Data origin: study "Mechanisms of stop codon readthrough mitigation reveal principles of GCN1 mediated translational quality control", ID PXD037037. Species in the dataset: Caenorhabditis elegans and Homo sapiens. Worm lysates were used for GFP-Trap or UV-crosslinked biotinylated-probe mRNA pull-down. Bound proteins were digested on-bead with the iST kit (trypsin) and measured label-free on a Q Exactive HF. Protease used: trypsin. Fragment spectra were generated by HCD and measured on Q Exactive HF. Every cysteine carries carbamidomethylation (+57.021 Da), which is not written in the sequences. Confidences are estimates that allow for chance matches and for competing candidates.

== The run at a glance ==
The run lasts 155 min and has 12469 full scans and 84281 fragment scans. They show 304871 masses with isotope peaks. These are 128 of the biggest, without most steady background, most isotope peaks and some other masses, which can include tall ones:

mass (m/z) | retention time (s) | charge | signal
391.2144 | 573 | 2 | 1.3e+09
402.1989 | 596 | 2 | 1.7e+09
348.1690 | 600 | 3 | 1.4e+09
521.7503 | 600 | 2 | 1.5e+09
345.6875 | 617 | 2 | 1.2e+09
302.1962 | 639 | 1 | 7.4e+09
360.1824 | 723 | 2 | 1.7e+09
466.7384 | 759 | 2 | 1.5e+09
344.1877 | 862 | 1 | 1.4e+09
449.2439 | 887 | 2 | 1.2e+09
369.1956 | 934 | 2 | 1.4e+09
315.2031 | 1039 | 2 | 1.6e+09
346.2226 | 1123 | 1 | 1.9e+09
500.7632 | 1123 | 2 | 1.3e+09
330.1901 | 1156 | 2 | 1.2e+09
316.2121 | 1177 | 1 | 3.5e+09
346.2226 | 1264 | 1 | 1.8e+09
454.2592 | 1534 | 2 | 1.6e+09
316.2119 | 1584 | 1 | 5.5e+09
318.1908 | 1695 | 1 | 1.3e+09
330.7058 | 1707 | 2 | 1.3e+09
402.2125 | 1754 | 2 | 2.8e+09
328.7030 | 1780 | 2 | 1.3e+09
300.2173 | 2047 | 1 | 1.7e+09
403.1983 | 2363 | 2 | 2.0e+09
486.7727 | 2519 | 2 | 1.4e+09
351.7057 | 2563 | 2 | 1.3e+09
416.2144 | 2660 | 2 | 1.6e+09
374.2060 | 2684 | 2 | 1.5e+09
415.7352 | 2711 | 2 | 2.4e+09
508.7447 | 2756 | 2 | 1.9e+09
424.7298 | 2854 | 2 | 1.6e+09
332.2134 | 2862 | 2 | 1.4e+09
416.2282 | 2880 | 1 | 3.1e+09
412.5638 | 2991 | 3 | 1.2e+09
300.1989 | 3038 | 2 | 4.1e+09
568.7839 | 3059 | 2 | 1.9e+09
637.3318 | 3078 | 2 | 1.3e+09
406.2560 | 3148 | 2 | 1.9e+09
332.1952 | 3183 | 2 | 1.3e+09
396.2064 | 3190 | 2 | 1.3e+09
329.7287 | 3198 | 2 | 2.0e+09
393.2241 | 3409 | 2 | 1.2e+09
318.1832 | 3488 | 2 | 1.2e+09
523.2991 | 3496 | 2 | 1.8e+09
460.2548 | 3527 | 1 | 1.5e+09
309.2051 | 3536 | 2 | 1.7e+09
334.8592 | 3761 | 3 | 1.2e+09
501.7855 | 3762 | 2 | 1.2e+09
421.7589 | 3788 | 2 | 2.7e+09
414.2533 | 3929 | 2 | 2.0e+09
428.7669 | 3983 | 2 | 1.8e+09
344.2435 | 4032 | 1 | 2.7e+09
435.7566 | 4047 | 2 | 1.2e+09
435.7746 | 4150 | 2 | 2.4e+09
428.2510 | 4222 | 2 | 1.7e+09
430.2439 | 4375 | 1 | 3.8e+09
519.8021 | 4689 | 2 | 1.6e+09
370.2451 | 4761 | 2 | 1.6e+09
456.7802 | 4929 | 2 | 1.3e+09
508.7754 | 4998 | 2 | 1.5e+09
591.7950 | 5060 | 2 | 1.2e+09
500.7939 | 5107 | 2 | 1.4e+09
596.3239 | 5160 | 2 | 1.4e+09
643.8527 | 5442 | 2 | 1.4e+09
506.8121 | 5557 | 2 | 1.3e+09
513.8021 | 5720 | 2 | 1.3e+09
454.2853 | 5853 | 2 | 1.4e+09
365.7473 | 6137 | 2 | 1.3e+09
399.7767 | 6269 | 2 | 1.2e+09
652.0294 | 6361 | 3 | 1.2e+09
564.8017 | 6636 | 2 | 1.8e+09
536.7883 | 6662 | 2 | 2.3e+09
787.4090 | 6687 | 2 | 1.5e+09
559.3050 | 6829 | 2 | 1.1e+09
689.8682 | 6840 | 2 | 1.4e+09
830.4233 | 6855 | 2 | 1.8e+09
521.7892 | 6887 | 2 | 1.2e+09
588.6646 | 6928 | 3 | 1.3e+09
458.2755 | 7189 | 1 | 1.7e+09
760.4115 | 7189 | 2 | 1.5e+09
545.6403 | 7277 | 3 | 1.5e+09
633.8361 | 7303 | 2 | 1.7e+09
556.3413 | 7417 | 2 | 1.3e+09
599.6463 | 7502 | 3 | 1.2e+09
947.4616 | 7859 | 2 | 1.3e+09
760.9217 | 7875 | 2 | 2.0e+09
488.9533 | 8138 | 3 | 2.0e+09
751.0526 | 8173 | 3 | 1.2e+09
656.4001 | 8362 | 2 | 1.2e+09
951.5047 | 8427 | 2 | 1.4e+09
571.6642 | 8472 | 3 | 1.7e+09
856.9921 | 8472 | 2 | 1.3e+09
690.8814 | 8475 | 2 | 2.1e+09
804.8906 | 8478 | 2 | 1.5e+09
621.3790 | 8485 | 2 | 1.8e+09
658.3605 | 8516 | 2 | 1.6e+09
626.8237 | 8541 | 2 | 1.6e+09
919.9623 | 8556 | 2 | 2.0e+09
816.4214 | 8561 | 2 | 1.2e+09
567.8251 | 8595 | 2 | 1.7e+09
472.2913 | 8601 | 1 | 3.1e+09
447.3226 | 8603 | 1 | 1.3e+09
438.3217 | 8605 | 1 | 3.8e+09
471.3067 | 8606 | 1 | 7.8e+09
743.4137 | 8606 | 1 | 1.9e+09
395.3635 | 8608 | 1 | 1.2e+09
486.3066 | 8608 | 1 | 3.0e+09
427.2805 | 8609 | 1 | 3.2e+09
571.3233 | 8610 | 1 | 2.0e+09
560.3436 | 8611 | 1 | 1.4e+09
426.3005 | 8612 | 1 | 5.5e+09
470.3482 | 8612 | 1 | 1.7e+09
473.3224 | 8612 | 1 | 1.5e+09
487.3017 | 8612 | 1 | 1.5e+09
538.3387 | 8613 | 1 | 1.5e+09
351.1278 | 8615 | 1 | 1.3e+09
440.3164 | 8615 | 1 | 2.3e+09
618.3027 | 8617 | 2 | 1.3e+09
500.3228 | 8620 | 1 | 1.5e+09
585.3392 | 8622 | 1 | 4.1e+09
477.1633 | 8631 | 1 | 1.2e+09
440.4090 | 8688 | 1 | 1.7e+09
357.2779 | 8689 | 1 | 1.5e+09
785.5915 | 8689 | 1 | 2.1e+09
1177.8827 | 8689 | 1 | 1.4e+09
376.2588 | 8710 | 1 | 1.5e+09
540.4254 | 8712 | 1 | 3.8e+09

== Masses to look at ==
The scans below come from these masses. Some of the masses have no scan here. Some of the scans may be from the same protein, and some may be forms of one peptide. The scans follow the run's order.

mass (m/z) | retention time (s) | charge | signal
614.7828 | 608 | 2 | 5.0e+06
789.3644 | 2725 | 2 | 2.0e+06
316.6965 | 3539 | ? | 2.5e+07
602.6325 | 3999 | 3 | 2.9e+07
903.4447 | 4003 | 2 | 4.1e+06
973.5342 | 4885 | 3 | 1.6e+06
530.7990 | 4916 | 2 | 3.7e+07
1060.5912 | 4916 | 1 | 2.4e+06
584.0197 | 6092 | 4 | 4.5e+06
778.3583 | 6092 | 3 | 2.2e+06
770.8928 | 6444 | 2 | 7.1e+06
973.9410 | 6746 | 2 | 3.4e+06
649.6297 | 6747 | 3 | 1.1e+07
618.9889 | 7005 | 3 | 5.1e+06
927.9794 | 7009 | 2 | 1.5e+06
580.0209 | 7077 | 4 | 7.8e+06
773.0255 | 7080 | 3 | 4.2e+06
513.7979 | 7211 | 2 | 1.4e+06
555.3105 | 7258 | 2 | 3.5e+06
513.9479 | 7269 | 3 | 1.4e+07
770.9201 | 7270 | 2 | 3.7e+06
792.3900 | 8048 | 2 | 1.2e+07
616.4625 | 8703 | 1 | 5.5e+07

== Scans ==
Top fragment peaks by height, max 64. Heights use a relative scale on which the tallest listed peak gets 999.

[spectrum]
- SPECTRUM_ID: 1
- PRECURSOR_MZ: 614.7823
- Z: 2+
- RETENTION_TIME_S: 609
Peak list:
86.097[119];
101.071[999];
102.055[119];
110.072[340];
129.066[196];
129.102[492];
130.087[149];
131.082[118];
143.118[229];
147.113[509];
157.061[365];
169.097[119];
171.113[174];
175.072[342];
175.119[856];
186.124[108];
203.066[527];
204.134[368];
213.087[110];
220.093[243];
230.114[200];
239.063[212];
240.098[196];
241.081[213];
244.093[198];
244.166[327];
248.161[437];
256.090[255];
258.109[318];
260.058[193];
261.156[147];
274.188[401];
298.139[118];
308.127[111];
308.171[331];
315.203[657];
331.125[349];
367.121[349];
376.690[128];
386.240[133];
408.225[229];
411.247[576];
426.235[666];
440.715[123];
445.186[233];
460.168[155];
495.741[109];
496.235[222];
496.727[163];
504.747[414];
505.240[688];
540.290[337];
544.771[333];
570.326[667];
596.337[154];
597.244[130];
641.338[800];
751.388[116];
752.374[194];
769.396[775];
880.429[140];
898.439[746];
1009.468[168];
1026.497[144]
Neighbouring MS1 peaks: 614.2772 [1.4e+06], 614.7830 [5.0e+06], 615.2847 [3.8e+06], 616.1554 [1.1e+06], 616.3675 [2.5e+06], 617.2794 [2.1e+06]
Peptide: SDQEQTEHVR
Est. probability: 0.99
Assigned peaks: 175.119 (y1) | 274.188 (y2) | 411.247 (y3) | 540.290 (y4) | 641.338 (y5) | 769.396 (y6) | 898.439 (y7) | 1026.497 (y8) | 203.066 (b2) | 331.125 (b3) | 460.168 (b4) | 751.388 (y6-18) | 752.374 (y6-17) | 376.690 (y6-17^2) | 880.429 (y7-18) | 440.715 (y7-18^2) | 1009.468 (y8-17) | 504.747 (y8-18^2) | 505.240 (y8-17^2) | 175.072 (a2) | 230.114 (int(QT)) | 240.098 (int(QE-18)) | 244.093 (int(DQ)) | 258.109 (int(QE)) | 101.071 (imm Q) | 102.055 (imm E) | 110.072 (imm H)

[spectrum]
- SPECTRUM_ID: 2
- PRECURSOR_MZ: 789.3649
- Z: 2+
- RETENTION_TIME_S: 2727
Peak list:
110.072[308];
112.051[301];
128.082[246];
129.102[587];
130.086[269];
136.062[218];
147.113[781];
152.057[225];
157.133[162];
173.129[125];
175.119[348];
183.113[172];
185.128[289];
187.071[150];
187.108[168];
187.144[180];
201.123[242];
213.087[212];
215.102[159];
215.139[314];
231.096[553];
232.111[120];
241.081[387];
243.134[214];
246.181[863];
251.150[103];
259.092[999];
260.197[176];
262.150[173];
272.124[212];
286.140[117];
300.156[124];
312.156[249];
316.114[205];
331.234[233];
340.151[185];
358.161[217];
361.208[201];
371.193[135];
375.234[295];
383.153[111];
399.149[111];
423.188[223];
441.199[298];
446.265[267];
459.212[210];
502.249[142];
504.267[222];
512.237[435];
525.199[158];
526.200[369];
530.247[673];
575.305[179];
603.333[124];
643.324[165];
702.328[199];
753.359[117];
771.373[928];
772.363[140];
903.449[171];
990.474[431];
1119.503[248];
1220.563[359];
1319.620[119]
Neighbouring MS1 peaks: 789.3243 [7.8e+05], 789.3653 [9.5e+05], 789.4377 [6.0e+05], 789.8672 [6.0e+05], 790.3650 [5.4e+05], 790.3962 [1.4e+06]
Peptide: EEVTESNGEVEEVK
Est. probability: 0.99
Assigned peaks: 147.113 (y1) | 246.181 (y2) | 504.267 (y4) | 603.333 (y5) | 903.449 (y8) | 990.474 (y9) | 1119.503 (y10) | 1220.563 (y11) | 1319.620 (y12) | 259.092 (b2) | 358.161 (b3) | 459.212 (b4) | 129.102 (y1-18) | 130.086 (y1-17) | 772.363 (y7-17) | 241.081 (b2-18) | 340.151 (b3-18) | 441.199 (b4-18) | 231.096 (a2) | 173.129 (int(VT-28)) | 183.113 (int(VT-18)) | 187.071 (int(GE)) | 201.123 (int(VT)) | 286.140 (int(GEV))

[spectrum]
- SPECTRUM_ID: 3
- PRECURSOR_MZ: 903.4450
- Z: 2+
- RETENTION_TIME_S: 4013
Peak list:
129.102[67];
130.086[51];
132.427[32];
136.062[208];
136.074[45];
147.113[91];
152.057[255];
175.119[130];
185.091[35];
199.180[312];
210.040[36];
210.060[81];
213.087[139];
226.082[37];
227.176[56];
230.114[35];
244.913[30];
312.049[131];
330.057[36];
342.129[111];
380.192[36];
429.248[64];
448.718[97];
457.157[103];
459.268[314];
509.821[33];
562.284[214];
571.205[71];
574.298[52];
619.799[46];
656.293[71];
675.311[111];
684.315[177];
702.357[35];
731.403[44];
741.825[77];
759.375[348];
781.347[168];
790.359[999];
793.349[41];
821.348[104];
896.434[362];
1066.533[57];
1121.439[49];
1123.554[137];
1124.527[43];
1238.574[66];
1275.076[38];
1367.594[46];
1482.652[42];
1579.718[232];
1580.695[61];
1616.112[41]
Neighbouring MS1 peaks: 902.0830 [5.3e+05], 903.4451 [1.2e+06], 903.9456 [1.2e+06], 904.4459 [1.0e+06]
Peptide: LIPDEDGGIHGQDGNIR
Est. probability: 0.99
Assigned peaks: 175.119 (y1) | 459.268 (y4) | 574.298 (y5) | 702.357 (y6) | 759.375 (y7) | 896.434 (y8) | 448.718 (y8^2) | 1066.533 (y10) | 1123.554 (y11) | 562.284 (y11^2) | 1238.574 (y12) | 619.799 (y12^2) | 684.315 (y13^2) | 1482.652 (y14) | 741.825 (y14^2) | 1579.718 (y15) | 790.359 (y15^2) | 227.176 (b2) | 675.311 (y13-18^2) | 781.347 (y15-18^2) | 199.180 (a2) | 185.091 (int(PD-28)) | 213.087 (int(PD)) | 342.129 (int(PDE)) | 457.157 (int(PDED))

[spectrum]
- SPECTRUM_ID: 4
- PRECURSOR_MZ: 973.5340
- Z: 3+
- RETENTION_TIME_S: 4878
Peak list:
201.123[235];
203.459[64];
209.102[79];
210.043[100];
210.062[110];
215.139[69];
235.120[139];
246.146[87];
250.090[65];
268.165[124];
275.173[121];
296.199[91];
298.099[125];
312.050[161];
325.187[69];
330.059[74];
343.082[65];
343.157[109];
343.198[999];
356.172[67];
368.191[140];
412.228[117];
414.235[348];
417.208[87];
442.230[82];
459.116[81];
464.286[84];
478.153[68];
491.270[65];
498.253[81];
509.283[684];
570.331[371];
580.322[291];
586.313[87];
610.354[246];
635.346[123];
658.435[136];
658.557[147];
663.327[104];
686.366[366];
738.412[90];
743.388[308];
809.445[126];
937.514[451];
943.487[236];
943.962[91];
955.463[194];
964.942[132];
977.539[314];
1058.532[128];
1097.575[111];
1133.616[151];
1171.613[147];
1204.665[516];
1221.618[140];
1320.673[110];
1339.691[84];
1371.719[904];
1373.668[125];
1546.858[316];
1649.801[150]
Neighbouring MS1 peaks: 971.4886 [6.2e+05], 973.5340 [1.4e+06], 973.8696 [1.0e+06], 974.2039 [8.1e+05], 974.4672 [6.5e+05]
Peptide: unknown

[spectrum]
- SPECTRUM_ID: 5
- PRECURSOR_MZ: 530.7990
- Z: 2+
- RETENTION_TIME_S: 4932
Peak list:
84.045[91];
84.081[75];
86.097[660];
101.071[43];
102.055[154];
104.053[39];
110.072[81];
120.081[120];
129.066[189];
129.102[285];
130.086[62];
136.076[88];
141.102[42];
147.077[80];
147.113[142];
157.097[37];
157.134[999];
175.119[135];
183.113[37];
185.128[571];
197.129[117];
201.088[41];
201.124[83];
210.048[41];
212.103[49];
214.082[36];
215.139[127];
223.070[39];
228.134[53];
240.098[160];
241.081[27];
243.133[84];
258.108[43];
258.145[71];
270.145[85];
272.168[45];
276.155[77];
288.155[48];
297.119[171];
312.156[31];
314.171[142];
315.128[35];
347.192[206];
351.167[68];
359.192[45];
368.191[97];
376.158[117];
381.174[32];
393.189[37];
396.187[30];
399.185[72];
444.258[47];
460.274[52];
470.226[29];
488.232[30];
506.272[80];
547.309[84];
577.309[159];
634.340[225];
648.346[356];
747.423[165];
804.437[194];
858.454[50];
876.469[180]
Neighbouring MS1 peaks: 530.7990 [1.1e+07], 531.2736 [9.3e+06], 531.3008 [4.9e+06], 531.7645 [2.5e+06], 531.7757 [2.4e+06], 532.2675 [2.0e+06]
Peptide: ALEISSIAEK
Est. probability: 0.99
Assigned peaks: 147.113 (y1) | 276.155 (y2) | 347.192 (y3) | 460.274 (y4) | 547.309 (y5) | 634.340 (y6) | 747.423 (y7) | 876.469 (y8) | 185.128 (b2) | 314.171 (b3) | 129.102 (y1-18) | 130.086 (y1-17) | 258.145 (y2-18) | 858.454 (y8-18) | 157.134 (a2) | 183.113 (int(IS-18)) | 201.088 (int(AE)) | 201.124 (int(IS)) | 215.139 (int(LE-28)) | 243.133 (int(LE)) | 270.145 (int(ISS-18)) | 288.155 (int(ISS)) | 359.192 (int(SSIA)) | 84.045 (imm E-18) | 84.081 (imm K-17) | 86.097 (imm L/I) | 102.055 (imm E)

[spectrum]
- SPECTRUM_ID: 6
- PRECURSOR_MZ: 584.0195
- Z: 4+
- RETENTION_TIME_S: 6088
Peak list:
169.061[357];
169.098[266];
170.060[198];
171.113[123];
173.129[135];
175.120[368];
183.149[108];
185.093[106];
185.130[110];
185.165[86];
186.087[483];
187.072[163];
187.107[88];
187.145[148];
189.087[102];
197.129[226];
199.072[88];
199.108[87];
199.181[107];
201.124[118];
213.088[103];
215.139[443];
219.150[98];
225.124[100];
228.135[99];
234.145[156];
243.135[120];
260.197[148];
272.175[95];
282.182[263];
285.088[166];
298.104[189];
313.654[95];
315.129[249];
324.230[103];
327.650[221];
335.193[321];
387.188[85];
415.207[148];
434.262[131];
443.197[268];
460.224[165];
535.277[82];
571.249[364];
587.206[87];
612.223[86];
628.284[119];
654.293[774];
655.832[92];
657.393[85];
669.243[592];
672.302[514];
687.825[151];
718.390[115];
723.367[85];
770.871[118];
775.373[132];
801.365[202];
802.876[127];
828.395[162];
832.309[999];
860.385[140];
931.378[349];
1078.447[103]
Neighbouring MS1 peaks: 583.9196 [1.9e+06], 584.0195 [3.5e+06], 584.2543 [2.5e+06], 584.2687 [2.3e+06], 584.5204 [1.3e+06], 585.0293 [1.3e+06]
Peptide: GQELWDTETM(ox)GHDVFHVTSK
Est. probability: 0.99
Assigned peaks: 234.145 (y2) | 335.193 (y3) | 434.262 (y4) | 718.390 (y6) | 535.277 (y9^2) | 687.825 (y12^2) | 802.876 (y14^2) | 860.385 (y15^2) | 186.087 (b2) | 315.129 (b3) | 655.832 (y12-64^2) | 770.871 (y14-64^2) | 169.061 (b2-17) | 298.104 (b3-17)

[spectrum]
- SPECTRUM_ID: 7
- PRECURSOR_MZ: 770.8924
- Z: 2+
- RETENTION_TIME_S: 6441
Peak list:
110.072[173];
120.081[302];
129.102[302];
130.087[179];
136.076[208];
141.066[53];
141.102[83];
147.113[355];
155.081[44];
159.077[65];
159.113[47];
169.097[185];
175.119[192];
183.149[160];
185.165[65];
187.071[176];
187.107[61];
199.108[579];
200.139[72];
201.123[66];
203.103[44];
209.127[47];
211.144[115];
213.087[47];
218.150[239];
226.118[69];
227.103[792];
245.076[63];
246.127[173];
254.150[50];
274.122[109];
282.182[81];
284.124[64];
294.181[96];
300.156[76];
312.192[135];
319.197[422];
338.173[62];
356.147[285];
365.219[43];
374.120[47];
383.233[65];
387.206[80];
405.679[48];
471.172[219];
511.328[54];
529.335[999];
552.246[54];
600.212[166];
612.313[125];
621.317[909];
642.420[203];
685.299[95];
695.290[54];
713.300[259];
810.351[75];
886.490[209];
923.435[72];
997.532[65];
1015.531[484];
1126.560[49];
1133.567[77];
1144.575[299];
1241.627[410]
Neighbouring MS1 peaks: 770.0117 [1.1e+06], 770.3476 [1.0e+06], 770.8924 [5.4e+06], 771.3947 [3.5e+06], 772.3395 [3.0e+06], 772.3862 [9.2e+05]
Peptide: ADIPEEDELPITAK
Est. probability: 0.99
Assigned peaks: 147.113 (y1) | 218.150 (y2) | 319.197 (y3) | 529.335 (y5) | 642.420 (y6) | 886.490 (y8) | 1015.531 (y9) | 1144.575 (y10) | 1241.627 (y11) | 621.317 (y11^2) | 187.071 (b2) | 300.156 (b3) | 129.102 (y1-18) | 130.087 (y1-17) | 200.139 (y2-18) | 201.123 (y2-17) | 511.328 (y5-18) | 1126.560 (y10-18) | 612.313 (y11-18^2) | 159.077 (a2) | 183.149 (int(IP-28)) | 199.108 (int(PE-28)) | 211.144 (int(IP)) | 227.103 (int(PE)) | 245.076 (int(ED)) | 294.181 (int(PIT-18)) | 312.192 (int(PIT)) | 356.147 (int(PEE)) | 374.120 (int(EED)) | 471.172 (int(PEED)) | 600.212 (int(PEEDE)) | 713.300 (int(PEEDEL))

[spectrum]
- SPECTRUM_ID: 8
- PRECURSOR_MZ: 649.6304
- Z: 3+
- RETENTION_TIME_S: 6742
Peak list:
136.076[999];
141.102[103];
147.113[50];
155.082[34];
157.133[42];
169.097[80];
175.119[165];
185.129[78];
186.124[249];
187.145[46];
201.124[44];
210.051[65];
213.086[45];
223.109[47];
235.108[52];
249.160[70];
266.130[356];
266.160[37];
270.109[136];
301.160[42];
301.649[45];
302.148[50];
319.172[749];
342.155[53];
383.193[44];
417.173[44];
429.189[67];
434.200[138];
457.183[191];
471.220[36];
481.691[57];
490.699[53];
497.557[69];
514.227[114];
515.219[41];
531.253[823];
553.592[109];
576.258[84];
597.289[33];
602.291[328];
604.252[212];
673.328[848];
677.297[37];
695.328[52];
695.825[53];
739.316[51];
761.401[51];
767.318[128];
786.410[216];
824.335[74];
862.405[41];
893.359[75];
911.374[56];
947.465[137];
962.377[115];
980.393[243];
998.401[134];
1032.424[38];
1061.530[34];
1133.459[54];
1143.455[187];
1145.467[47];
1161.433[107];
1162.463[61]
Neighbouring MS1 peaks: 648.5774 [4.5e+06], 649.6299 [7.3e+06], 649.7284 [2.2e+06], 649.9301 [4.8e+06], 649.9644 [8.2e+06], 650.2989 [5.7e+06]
Peptide: DFGHFYGSSYIAAPDGSR
Est. probability: 0.99
Assigned peaks: 175.119 (y1) | 319.172 (y3) | 434.200 (y4) | 531.253 (y5) | 266.130 (y5^2) | 602.291 (y6) | 301.649 (y6^2) | 673.328 (y7) | 786.410 (y8) | 457.183 (b4) | 604.252 (b5) | 767.318 (b6) | 824.335 (b7) | 911.374 (b8) | 998.401 (b9) | 301.160 (y3-18) | 302.148 (y3-17) | 417.173 (y4-17) | 514.227 (y5-17) | 893.359 (b8-18) | 980.393 (b9-18) | 490.699 (b9-18^2) | 1143.455 (b10-18) | 235.108 (a2) | 429.189 (a4) | 576.258 (a5) | 739.316 (a6) | 141.102 (int(AP-28)) | 157.133 (int(IA-28)) | 169.097 (int(AP)) | 185.129 (int(IA)) | 213.086 (int(PD)) | 270.109 (int(PDG)) | 342.155 (int(FGH)) | 136.076 (imm Y)

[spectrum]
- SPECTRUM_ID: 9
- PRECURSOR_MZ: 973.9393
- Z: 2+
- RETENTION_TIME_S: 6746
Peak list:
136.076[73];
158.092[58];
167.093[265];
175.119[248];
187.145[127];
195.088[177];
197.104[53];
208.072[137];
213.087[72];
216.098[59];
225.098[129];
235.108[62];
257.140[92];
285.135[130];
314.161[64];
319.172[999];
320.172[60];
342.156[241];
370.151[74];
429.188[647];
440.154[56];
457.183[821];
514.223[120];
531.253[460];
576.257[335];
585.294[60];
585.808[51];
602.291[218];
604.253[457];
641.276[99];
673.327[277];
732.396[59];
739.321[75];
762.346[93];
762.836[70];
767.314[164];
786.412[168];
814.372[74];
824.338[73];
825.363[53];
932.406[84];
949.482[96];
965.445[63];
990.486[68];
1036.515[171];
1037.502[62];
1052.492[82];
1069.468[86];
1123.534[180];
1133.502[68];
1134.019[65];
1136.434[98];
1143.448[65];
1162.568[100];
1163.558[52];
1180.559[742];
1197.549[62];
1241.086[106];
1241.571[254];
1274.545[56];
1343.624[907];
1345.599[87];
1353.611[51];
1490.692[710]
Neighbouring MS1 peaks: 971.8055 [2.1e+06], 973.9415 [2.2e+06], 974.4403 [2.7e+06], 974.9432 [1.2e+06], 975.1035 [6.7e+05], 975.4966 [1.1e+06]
The same neutral mass as scan 8, in a different charge state and at about the same time. Recurring here: scan 8's b6, b7, y1, y3, y5, y6, y7 and y8.
Peptide: DFGHFYGSSYIAAPDGSR
Est. probability: 0.99
Assigned peaks: 175.119 (y1) | 319.172 (y3) | 531.253 (y5) | 602.291 (y6) | 673.327 (y7) | 786.412 (y8) | 949.482 (y9) | 1036.515 (y10) | 1123.534 (y11) | 1180.559 (y12) | 1343.624 (y13) | 1490.692 (y14) | 814.372 (y15^2) | 457.183 (b4) | 604.253 (b5) | 767.314 (b6) | 824.338 (b7) | 1274.545 (b11) | 158.092 (y1-17) | 514.223 (y5-17) | 1143.448 (b10-18) | 235.108 (a2) | 429.188 (a4) | 576.257 (a5) | 739.321 (a6) | 167.093 (int(GH-28)) | 195.088 (int(GH)) | 213.087 (int(PD)) | 257.140 (int(HF-28)) | 285.135 (int(HF)) | 342.156 (int(FGH)) | 136.076 (imm Y)

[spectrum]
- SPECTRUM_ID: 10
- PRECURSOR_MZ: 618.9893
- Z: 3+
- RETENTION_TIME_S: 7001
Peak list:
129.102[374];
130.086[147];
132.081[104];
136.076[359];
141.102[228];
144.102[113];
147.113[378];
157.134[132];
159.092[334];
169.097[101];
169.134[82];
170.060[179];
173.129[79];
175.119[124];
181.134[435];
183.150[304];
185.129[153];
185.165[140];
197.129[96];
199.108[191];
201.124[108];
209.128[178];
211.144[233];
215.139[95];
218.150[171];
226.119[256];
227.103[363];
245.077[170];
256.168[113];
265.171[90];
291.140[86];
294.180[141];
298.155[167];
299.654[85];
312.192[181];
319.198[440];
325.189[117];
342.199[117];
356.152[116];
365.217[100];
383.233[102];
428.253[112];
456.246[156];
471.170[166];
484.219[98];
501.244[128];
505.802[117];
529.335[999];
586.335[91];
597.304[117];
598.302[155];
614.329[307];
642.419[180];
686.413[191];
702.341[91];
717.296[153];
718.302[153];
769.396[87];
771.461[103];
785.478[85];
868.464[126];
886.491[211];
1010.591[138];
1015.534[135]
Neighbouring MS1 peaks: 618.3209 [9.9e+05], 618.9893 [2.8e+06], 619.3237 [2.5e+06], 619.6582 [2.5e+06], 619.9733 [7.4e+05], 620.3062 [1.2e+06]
Against scan 7, this peptide measures about 314.18 Da heavier. The peaks in common include scan 7's y1, y2, y3, y5, y6, y8 and y9. Moved by the same mass: scan 7's b2 to 501.244 (b4 here), b3 to 614.329 (b5 here).
Peptide: WKADIPEEDELPITAK
Est. probability: 0.99
Assigned peaks: 147.113 (y1) | 218.150 (y2) | 319.198 (y3) | 529.335 (y5) | 265.171 (y5^2) | 642.419 (y6) | 771.461 (y7) | 886.491 (y8) | 1015.534 (y9) | 501.244 (b4) | 614.329 (b5) | 129.102 (y1-18) | 130.086 (y1-17) | 201.124 (y2-17) | 256.168 (y5-18^2) | 298.155 (b2-17) | 484.219 (b4-17) | 597.304 (b5-17) | 586.335 (a5) | 294.180 (int(PIT-18)) | 312.192 (int(PIT)) | 428.253 (int(KADI)) | 471.170 (int(PEED)) | 159.092 (imm W)

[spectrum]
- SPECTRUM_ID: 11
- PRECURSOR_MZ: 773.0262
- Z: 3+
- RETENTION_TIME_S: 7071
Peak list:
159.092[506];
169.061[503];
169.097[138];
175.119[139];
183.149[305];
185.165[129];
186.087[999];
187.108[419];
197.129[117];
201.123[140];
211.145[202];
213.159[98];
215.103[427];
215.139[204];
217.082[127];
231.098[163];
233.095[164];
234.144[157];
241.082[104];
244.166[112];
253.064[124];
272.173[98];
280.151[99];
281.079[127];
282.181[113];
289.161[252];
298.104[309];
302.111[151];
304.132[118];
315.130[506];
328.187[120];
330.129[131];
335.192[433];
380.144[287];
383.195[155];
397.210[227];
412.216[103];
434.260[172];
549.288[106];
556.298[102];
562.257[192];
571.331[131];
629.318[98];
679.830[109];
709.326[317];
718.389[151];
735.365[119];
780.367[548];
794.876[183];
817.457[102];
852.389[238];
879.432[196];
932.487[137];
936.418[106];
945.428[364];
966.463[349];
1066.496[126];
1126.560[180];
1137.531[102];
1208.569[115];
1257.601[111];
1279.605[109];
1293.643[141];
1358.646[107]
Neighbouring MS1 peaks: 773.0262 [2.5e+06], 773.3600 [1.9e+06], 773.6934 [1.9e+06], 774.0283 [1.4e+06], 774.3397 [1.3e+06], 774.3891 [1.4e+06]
Against scan 6, this peptide measures about 15.99 Da lighter. The peaks in common include that scan's b2, b3, y2, y3, y4 and y6. Moved by the same mass, divided by the ion's charge: that scan's y12^2 to 679.830, y14^2 to 794.876, y15^2 to 852.389.
Peptide: GQELWDTETMGHDVFHVTSK
Est. probability: 0.99
Assigned peaks: 234.144 (y2) | 335.192 (y3) | 434.260 (y4) | 718.389 (y6) | 817.457 (y7) | 932.487 (y8) | 1126.560 (y10) | 1257.601 (y11) | 1358.646 (y12) | 679.830 (y12^2) | 794.876 (y14^2) | 852.389 (y15^2) | 945.428 (y16^2) | 1066.496 (y18^2) | 186.087 (b2) | 315.130 (b3) | 936.418 (y16-18^2) | 169.061 (b2-17) | 298.104 (b3-17) | 187.108 (int(DV-28)) | 201.123 (int(VT)) | 215.103 (int(DV)) | 217.082 (int(DT)) | 231.098 (int(TE)) | 233.095 (int(TM)) | 302.111 (int(WD))

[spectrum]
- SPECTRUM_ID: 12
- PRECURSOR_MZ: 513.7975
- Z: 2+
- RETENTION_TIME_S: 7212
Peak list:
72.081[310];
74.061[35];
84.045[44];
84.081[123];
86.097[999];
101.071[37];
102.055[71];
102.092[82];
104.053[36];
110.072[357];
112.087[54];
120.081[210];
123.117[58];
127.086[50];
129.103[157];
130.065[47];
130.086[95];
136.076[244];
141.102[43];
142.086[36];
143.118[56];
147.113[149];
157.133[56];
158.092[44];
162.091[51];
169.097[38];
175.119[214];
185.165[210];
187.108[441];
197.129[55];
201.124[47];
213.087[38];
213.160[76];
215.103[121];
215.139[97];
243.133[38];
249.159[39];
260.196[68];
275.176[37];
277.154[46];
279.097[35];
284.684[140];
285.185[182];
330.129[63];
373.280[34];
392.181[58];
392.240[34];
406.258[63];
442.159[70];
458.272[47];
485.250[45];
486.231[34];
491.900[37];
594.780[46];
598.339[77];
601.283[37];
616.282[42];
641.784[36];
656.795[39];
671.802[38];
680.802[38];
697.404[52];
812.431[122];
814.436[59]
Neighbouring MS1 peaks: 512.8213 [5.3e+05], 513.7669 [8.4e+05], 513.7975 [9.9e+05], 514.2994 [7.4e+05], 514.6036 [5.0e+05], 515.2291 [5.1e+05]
Peptide: VLYDYLLK
Est. probability: 0.90
Assigned peaks: 147.113 (y1) | 260.196 (y2) | 373.280 (y3) | 814.436 (y6) | 213.160 (b2) | 129.103 (y1-18) | 130.086 (y1-17) | 185.165 (a2) | 392.181 (int(LYD)) | 442.159 (int(YDY)) | 72.081 (imm V) | 84.081 (imm K-17) | 86.097 (imm L/I) | 136.076 (imm Y)

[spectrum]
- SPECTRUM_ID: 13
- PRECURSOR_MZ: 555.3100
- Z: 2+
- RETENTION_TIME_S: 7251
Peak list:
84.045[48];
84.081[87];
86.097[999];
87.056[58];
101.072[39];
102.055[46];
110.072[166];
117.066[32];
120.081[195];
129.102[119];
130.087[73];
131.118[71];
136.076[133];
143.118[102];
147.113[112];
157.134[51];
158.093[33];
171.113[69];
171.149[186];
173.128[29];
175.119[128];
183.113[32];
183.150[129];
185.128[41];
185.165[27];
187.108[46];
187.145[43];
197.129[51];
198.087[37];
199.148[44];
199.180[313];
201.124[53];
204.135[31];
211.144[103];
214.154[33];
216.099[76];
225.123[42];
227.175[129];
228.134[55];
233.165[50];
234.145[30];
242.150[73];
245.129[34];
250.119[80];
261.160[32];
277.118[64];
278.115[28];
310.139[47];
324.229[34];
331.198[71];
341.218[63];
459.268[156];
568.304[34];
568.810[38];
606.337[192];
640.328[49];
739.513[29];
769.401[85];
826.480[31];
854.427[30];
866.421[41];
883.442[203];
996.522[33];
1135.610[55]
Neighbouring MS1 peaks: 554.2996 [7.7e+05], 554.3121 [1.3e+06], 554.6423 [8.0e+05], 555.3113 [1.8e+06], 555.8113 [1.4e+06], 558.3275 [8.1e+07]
Peptide: LLNYFGGLGR
Est. probability: 0.99
Assigned peaks: 175.119 (y1) | 459.268 (y5) | 606.337 (y6) | 769.401 (y7) | 883.442 (y8) | 996.522 (y9) | 227.175 (b2) | 341.218 (b3) | 158.093 (y1-17) | 866.421 (y8-17) | 199.180 (a2) | 143.118 (int(GL-28)) | 171.113 (int(GL)) | 228.134 (int(LN)) | 250.119 (int(NY-28)) | 278.115 (int(NY)) | 86.097 (imm L/I) | 87.056 (imm N) | 120.081 (imm F) | 136.076 (imm Y)

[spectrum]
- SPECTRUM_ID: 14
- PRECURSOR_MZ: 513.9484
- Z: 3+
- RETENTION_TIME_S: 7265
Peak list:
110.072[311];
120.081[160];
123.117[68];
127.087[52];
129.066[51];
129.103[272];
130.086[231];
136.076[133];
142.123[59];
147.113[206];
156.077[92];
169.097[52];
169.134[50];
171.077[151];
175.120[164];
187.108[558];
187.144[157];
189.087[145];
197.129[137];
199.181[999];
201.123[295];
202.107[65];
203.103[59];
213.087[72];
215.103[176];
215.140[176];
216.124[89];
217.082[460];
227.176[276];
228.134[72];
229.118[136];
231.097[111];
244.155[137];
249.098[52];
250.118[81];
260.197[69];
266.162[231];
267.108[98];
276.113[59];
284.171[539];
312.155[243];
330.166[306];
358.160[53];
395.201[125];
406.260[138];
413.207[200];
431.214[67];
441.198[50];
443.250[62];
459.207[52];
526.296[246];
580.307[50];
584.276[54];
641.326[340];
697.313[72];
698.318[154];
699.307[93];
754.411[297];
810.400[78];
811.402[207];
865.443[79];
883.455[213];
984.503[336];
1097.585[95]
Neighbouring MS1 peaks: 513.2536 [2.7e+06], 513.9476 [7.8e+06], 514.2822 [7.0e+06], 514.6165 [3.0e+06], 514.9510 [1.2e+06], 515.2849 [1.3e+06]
Peptide: LLTDLTEIDLEHK
Est. probability: 0.99
Assigned peaks: 147.113 (y1) | 284.171 (y2) | 526.296 (y4) | 641.326 (y5) | 754.411 (y6) | 883.455 (y7) | 984.503 (y8) | 1097.585 (y9) | 227.176 (b2) | 443.250 (b4) | 129.103 (y1-18) | 130.086 (y1-17) | 266.162 (y2-18) | 395.201 (y3-18) | 865.443 (y7-18) | 199.181 (a2) | 187.144 (int(LT-28)) | 189.087 (int(TD-28)) | 197.129 (int(LT-18)) | 201.123 (int(DL-28)) | 203.103 (int(TE-28)) | 213.087 (int(TE-18)) | 215.140 (int(LT)) | 217.082 (int(TD)) | 229.118 (int(DL)) | 231.097 (int(TE)) | 249.098 (int(EH-18)) | 267.108 (int(EH)) | 312.155 (int(LTD-18)) | 330.166 (int(LTD)) | 358.160 (int(EID)) | 431.214 (int(TDLT)) | 459.207 (int(DLTE)) | 110.072 (imm H)

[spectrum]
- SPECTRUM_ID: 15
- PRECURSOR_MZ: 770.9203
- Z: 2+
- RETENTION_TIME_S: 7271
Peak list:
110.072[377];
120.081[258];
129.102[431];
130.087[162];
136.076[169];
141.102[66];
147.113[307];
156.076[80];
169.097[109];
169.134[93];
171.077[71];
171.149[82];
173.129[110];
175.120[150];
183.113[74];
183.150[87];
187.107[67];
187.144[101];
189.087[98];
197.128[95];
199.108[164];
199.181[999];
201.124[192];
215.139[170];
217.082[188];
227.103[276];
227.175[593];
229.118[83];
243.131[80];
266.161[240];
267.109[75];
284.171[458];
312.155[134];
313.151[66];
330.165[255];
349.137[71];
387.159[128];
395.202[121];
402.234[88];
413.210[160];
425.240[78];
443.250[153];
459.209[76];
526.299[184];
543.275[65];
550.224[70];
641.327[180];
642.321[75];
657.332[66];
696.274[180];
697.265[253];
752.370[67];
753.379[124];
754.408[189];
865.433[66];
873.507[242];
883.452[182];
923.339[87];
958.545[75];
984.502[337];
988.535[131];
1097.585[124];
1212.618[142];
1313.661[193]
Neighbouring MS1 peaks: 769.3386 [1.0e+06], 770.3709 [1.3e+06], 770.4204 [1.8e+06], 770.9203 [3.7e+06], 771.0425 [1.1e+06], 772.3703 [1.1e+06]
Peptide: LLTDLTEIDLEHK with an M+1 precursor
Est. probability: 0.99
Assigned peaks: 147.113 (y1) | 284.171 (y2) | 413.210 (y3) | 526.299 (y4) | 641.327 (y5) | 754.408 (y6) | 883.452 (y7) | 984.502 (y8) | 1097.585 (y9) | 1212.618 (y10) | 1313.661 (y11) | 657.332 (y11^2) | 227.175 (b2) | 443.250 (b4) | 129.102 (y1-18) | 130.087 (y1-17) | 266.161 (y2-18) | 395.202 (y3-18) | 865.433 (y7-18) | 425.240 (b4-18) | 199.181 (a2) | 187.144 (int(LT-28)) | 189.087 (int(TD-28)) | 197.128 (int(LT-18)) | 201.124 (int(DL-28)) | 215.139 (int(LT)) | 217.082 (int(TD)) | 229.118 (int(DL)) | 267.109 (int(EH)) | 312.155 (int(LTD-18)) | 330.165 (int(LTD)) | 459.209 (int(DLTE)) | 110.072 (imm H)

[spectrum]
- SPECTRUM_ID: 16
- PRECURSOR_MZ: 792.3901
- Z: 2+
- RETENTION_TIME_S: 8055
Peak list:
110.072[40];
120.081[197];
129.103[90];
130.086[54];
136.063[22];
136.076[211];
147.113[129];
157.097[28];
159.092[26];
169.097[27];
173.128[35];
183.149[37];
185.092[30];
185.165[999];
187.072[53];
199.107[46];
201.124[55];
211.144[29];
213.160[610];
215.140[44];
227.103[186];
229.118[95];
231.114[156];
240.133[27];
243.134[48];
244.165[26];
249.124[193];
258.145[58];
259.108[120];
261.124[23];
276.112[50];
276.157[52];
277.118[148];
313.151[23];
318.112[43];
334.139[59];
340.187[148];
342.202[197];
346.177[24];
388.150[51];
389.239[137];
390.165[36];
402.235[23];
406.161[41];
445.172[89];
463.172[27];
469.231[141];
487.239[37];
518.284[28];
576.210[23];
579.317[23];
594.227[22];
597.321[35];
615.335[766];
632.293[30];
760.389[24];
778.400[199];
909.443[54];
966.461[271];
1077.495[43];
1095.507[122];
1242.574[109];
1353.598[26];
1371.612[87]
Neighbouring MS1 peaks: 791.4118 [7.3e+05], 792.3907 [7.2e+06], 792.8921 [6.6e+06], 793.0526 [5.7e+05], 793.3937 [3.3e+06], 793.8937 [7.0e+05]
Peptide: LVEFEGMYPELEK
Est. probability: 0.99
Assigned peaks: 147.113 (y1) | 276.157 (y2) | 389.239 (y3) | 518.284 (y4) | 615.335 (y5) | 778.400 (y6) | 909.443 (y7) | 966.461 (y8) | 1095.507 (y9) | 1242.574 (y10) | 1371.612 (y11) | 213.160 (b2) | 342.202 (b3) | 129.103 (y1-18) | 130.086 (y1-17) | 258.145 (y2-18) | 597.321 (y5-18) | 760.389 (y6-18) | 1077.495 (y9-18) | 1353.598 (y11-18) | 185.165 (a2) | 187.072 (int(EG)) | 199.107 (int(PE-28)) | 201.124 (int(VE-28)) | 215.140 (int(EL-28)) | 227.103 (int(PE)) | 229.118 (int(VE)) | 243.134 (int(EL)) | 249.124 (int(EF-28)) | 259.108 (int(EF-18)) | 261.124 (int(YP)) | 277.118 (int(EF)) | 318.112 (int(EGM)) | 334.139 (int(FEG)) | 340.187 (int(PEL)) | 388.150 (int(EFE-18)) | 390.165 (int(YPE)) | 406.161 (int(EFE)) | 469.231 (int(PELE)) | 120.081 (imm F) | 136.076 (imm Y)

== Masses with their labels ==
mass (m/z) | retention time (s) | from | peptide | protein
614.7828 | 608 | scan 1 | SDQEQTEHVR | mrps-22
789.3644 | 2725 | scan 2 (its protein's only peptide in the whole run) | EEVTESNGEVEEVK | micu-1 (rests on one peptide)
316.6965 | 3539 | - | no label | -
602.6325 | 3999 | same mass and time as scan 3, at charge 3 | LIPDEDGGIHGQDGNIR | cup-2
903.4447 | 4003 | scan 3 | LIPDEDGGIHGQDGNIR | cup-2
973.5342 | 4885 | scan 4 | no label | -
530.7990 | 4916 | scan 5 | ALEISSIAEK | upb-1
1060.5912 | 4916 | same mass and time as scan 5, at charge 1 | ALEISSIAEK | upb-1
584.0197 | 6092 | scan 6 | GQELWDTETM(ox)GHDVFHVTSK | T09A5.5
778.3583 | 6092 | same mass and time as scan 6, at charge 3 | GQELWDTETM(ox)GHDVFHVTSK | T09A5.5
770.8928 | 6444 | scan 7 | ADIPEEDELPITAK | T09A5.5
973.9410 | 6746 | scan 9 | DFGHFYGSSYIAAPDGSR | upb-1
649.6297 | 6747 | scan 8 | DFGHFYGSSYIAAPDGSR | upb-1
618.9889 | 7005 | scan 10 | WKADIPEEDELPITAK | T09A5.5
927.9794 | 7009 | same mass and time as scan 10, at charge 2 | WKADIPEEDELPITAK | T09A5.5
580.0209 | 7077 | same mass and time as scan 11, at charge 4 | GQELWDTETMGHDVFHVTSK | T09A5.5
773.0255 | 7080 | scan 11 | GQELWDTETMGHDVFHVTSK | T09A5.5
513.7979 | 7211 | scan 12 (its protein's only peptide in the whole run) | VLYDYLLK | Glycosyltransferase family 92 protein (Q20081) (rests on one peptide)
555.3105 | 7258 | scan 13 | LLNYFGGLGR | mrps-22
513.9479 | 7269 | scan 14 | LLTDLTEIDLEHK | mrps-22
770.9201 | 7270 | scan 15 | LLTDLTEIDLEHK with an M+1 precursor | mrps-22
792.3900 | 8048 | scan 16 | LVEFEGMYPELEK | Guanosine-3',5'-bis(diphosphate) 3'-pyrophosphohydrolase MESH1 (O18307)
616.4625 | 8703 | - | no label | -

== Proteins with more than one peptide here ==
- Scans 1, 13, 14 and 15: 3 peptides of Mitochondrial Ribosomal Protein, Small (mrps-22, Q9U3Q0). These scans cover residues 50-62, 258-267 and 327-336 of its 418 residues.
- Scans 5, 8 and 9: 2 peptides of Beta-ureidopropionase (upb-1, Q19437). These scans cover residues 38-47 and 311-328 of its 387 residues.
- Scans 6, 7, 10 and 11: 3 peptides of Uncharacterized protein T09A5.5 (T09A5.5, P45965). These scans cover residues 118-153 of its 163 residues.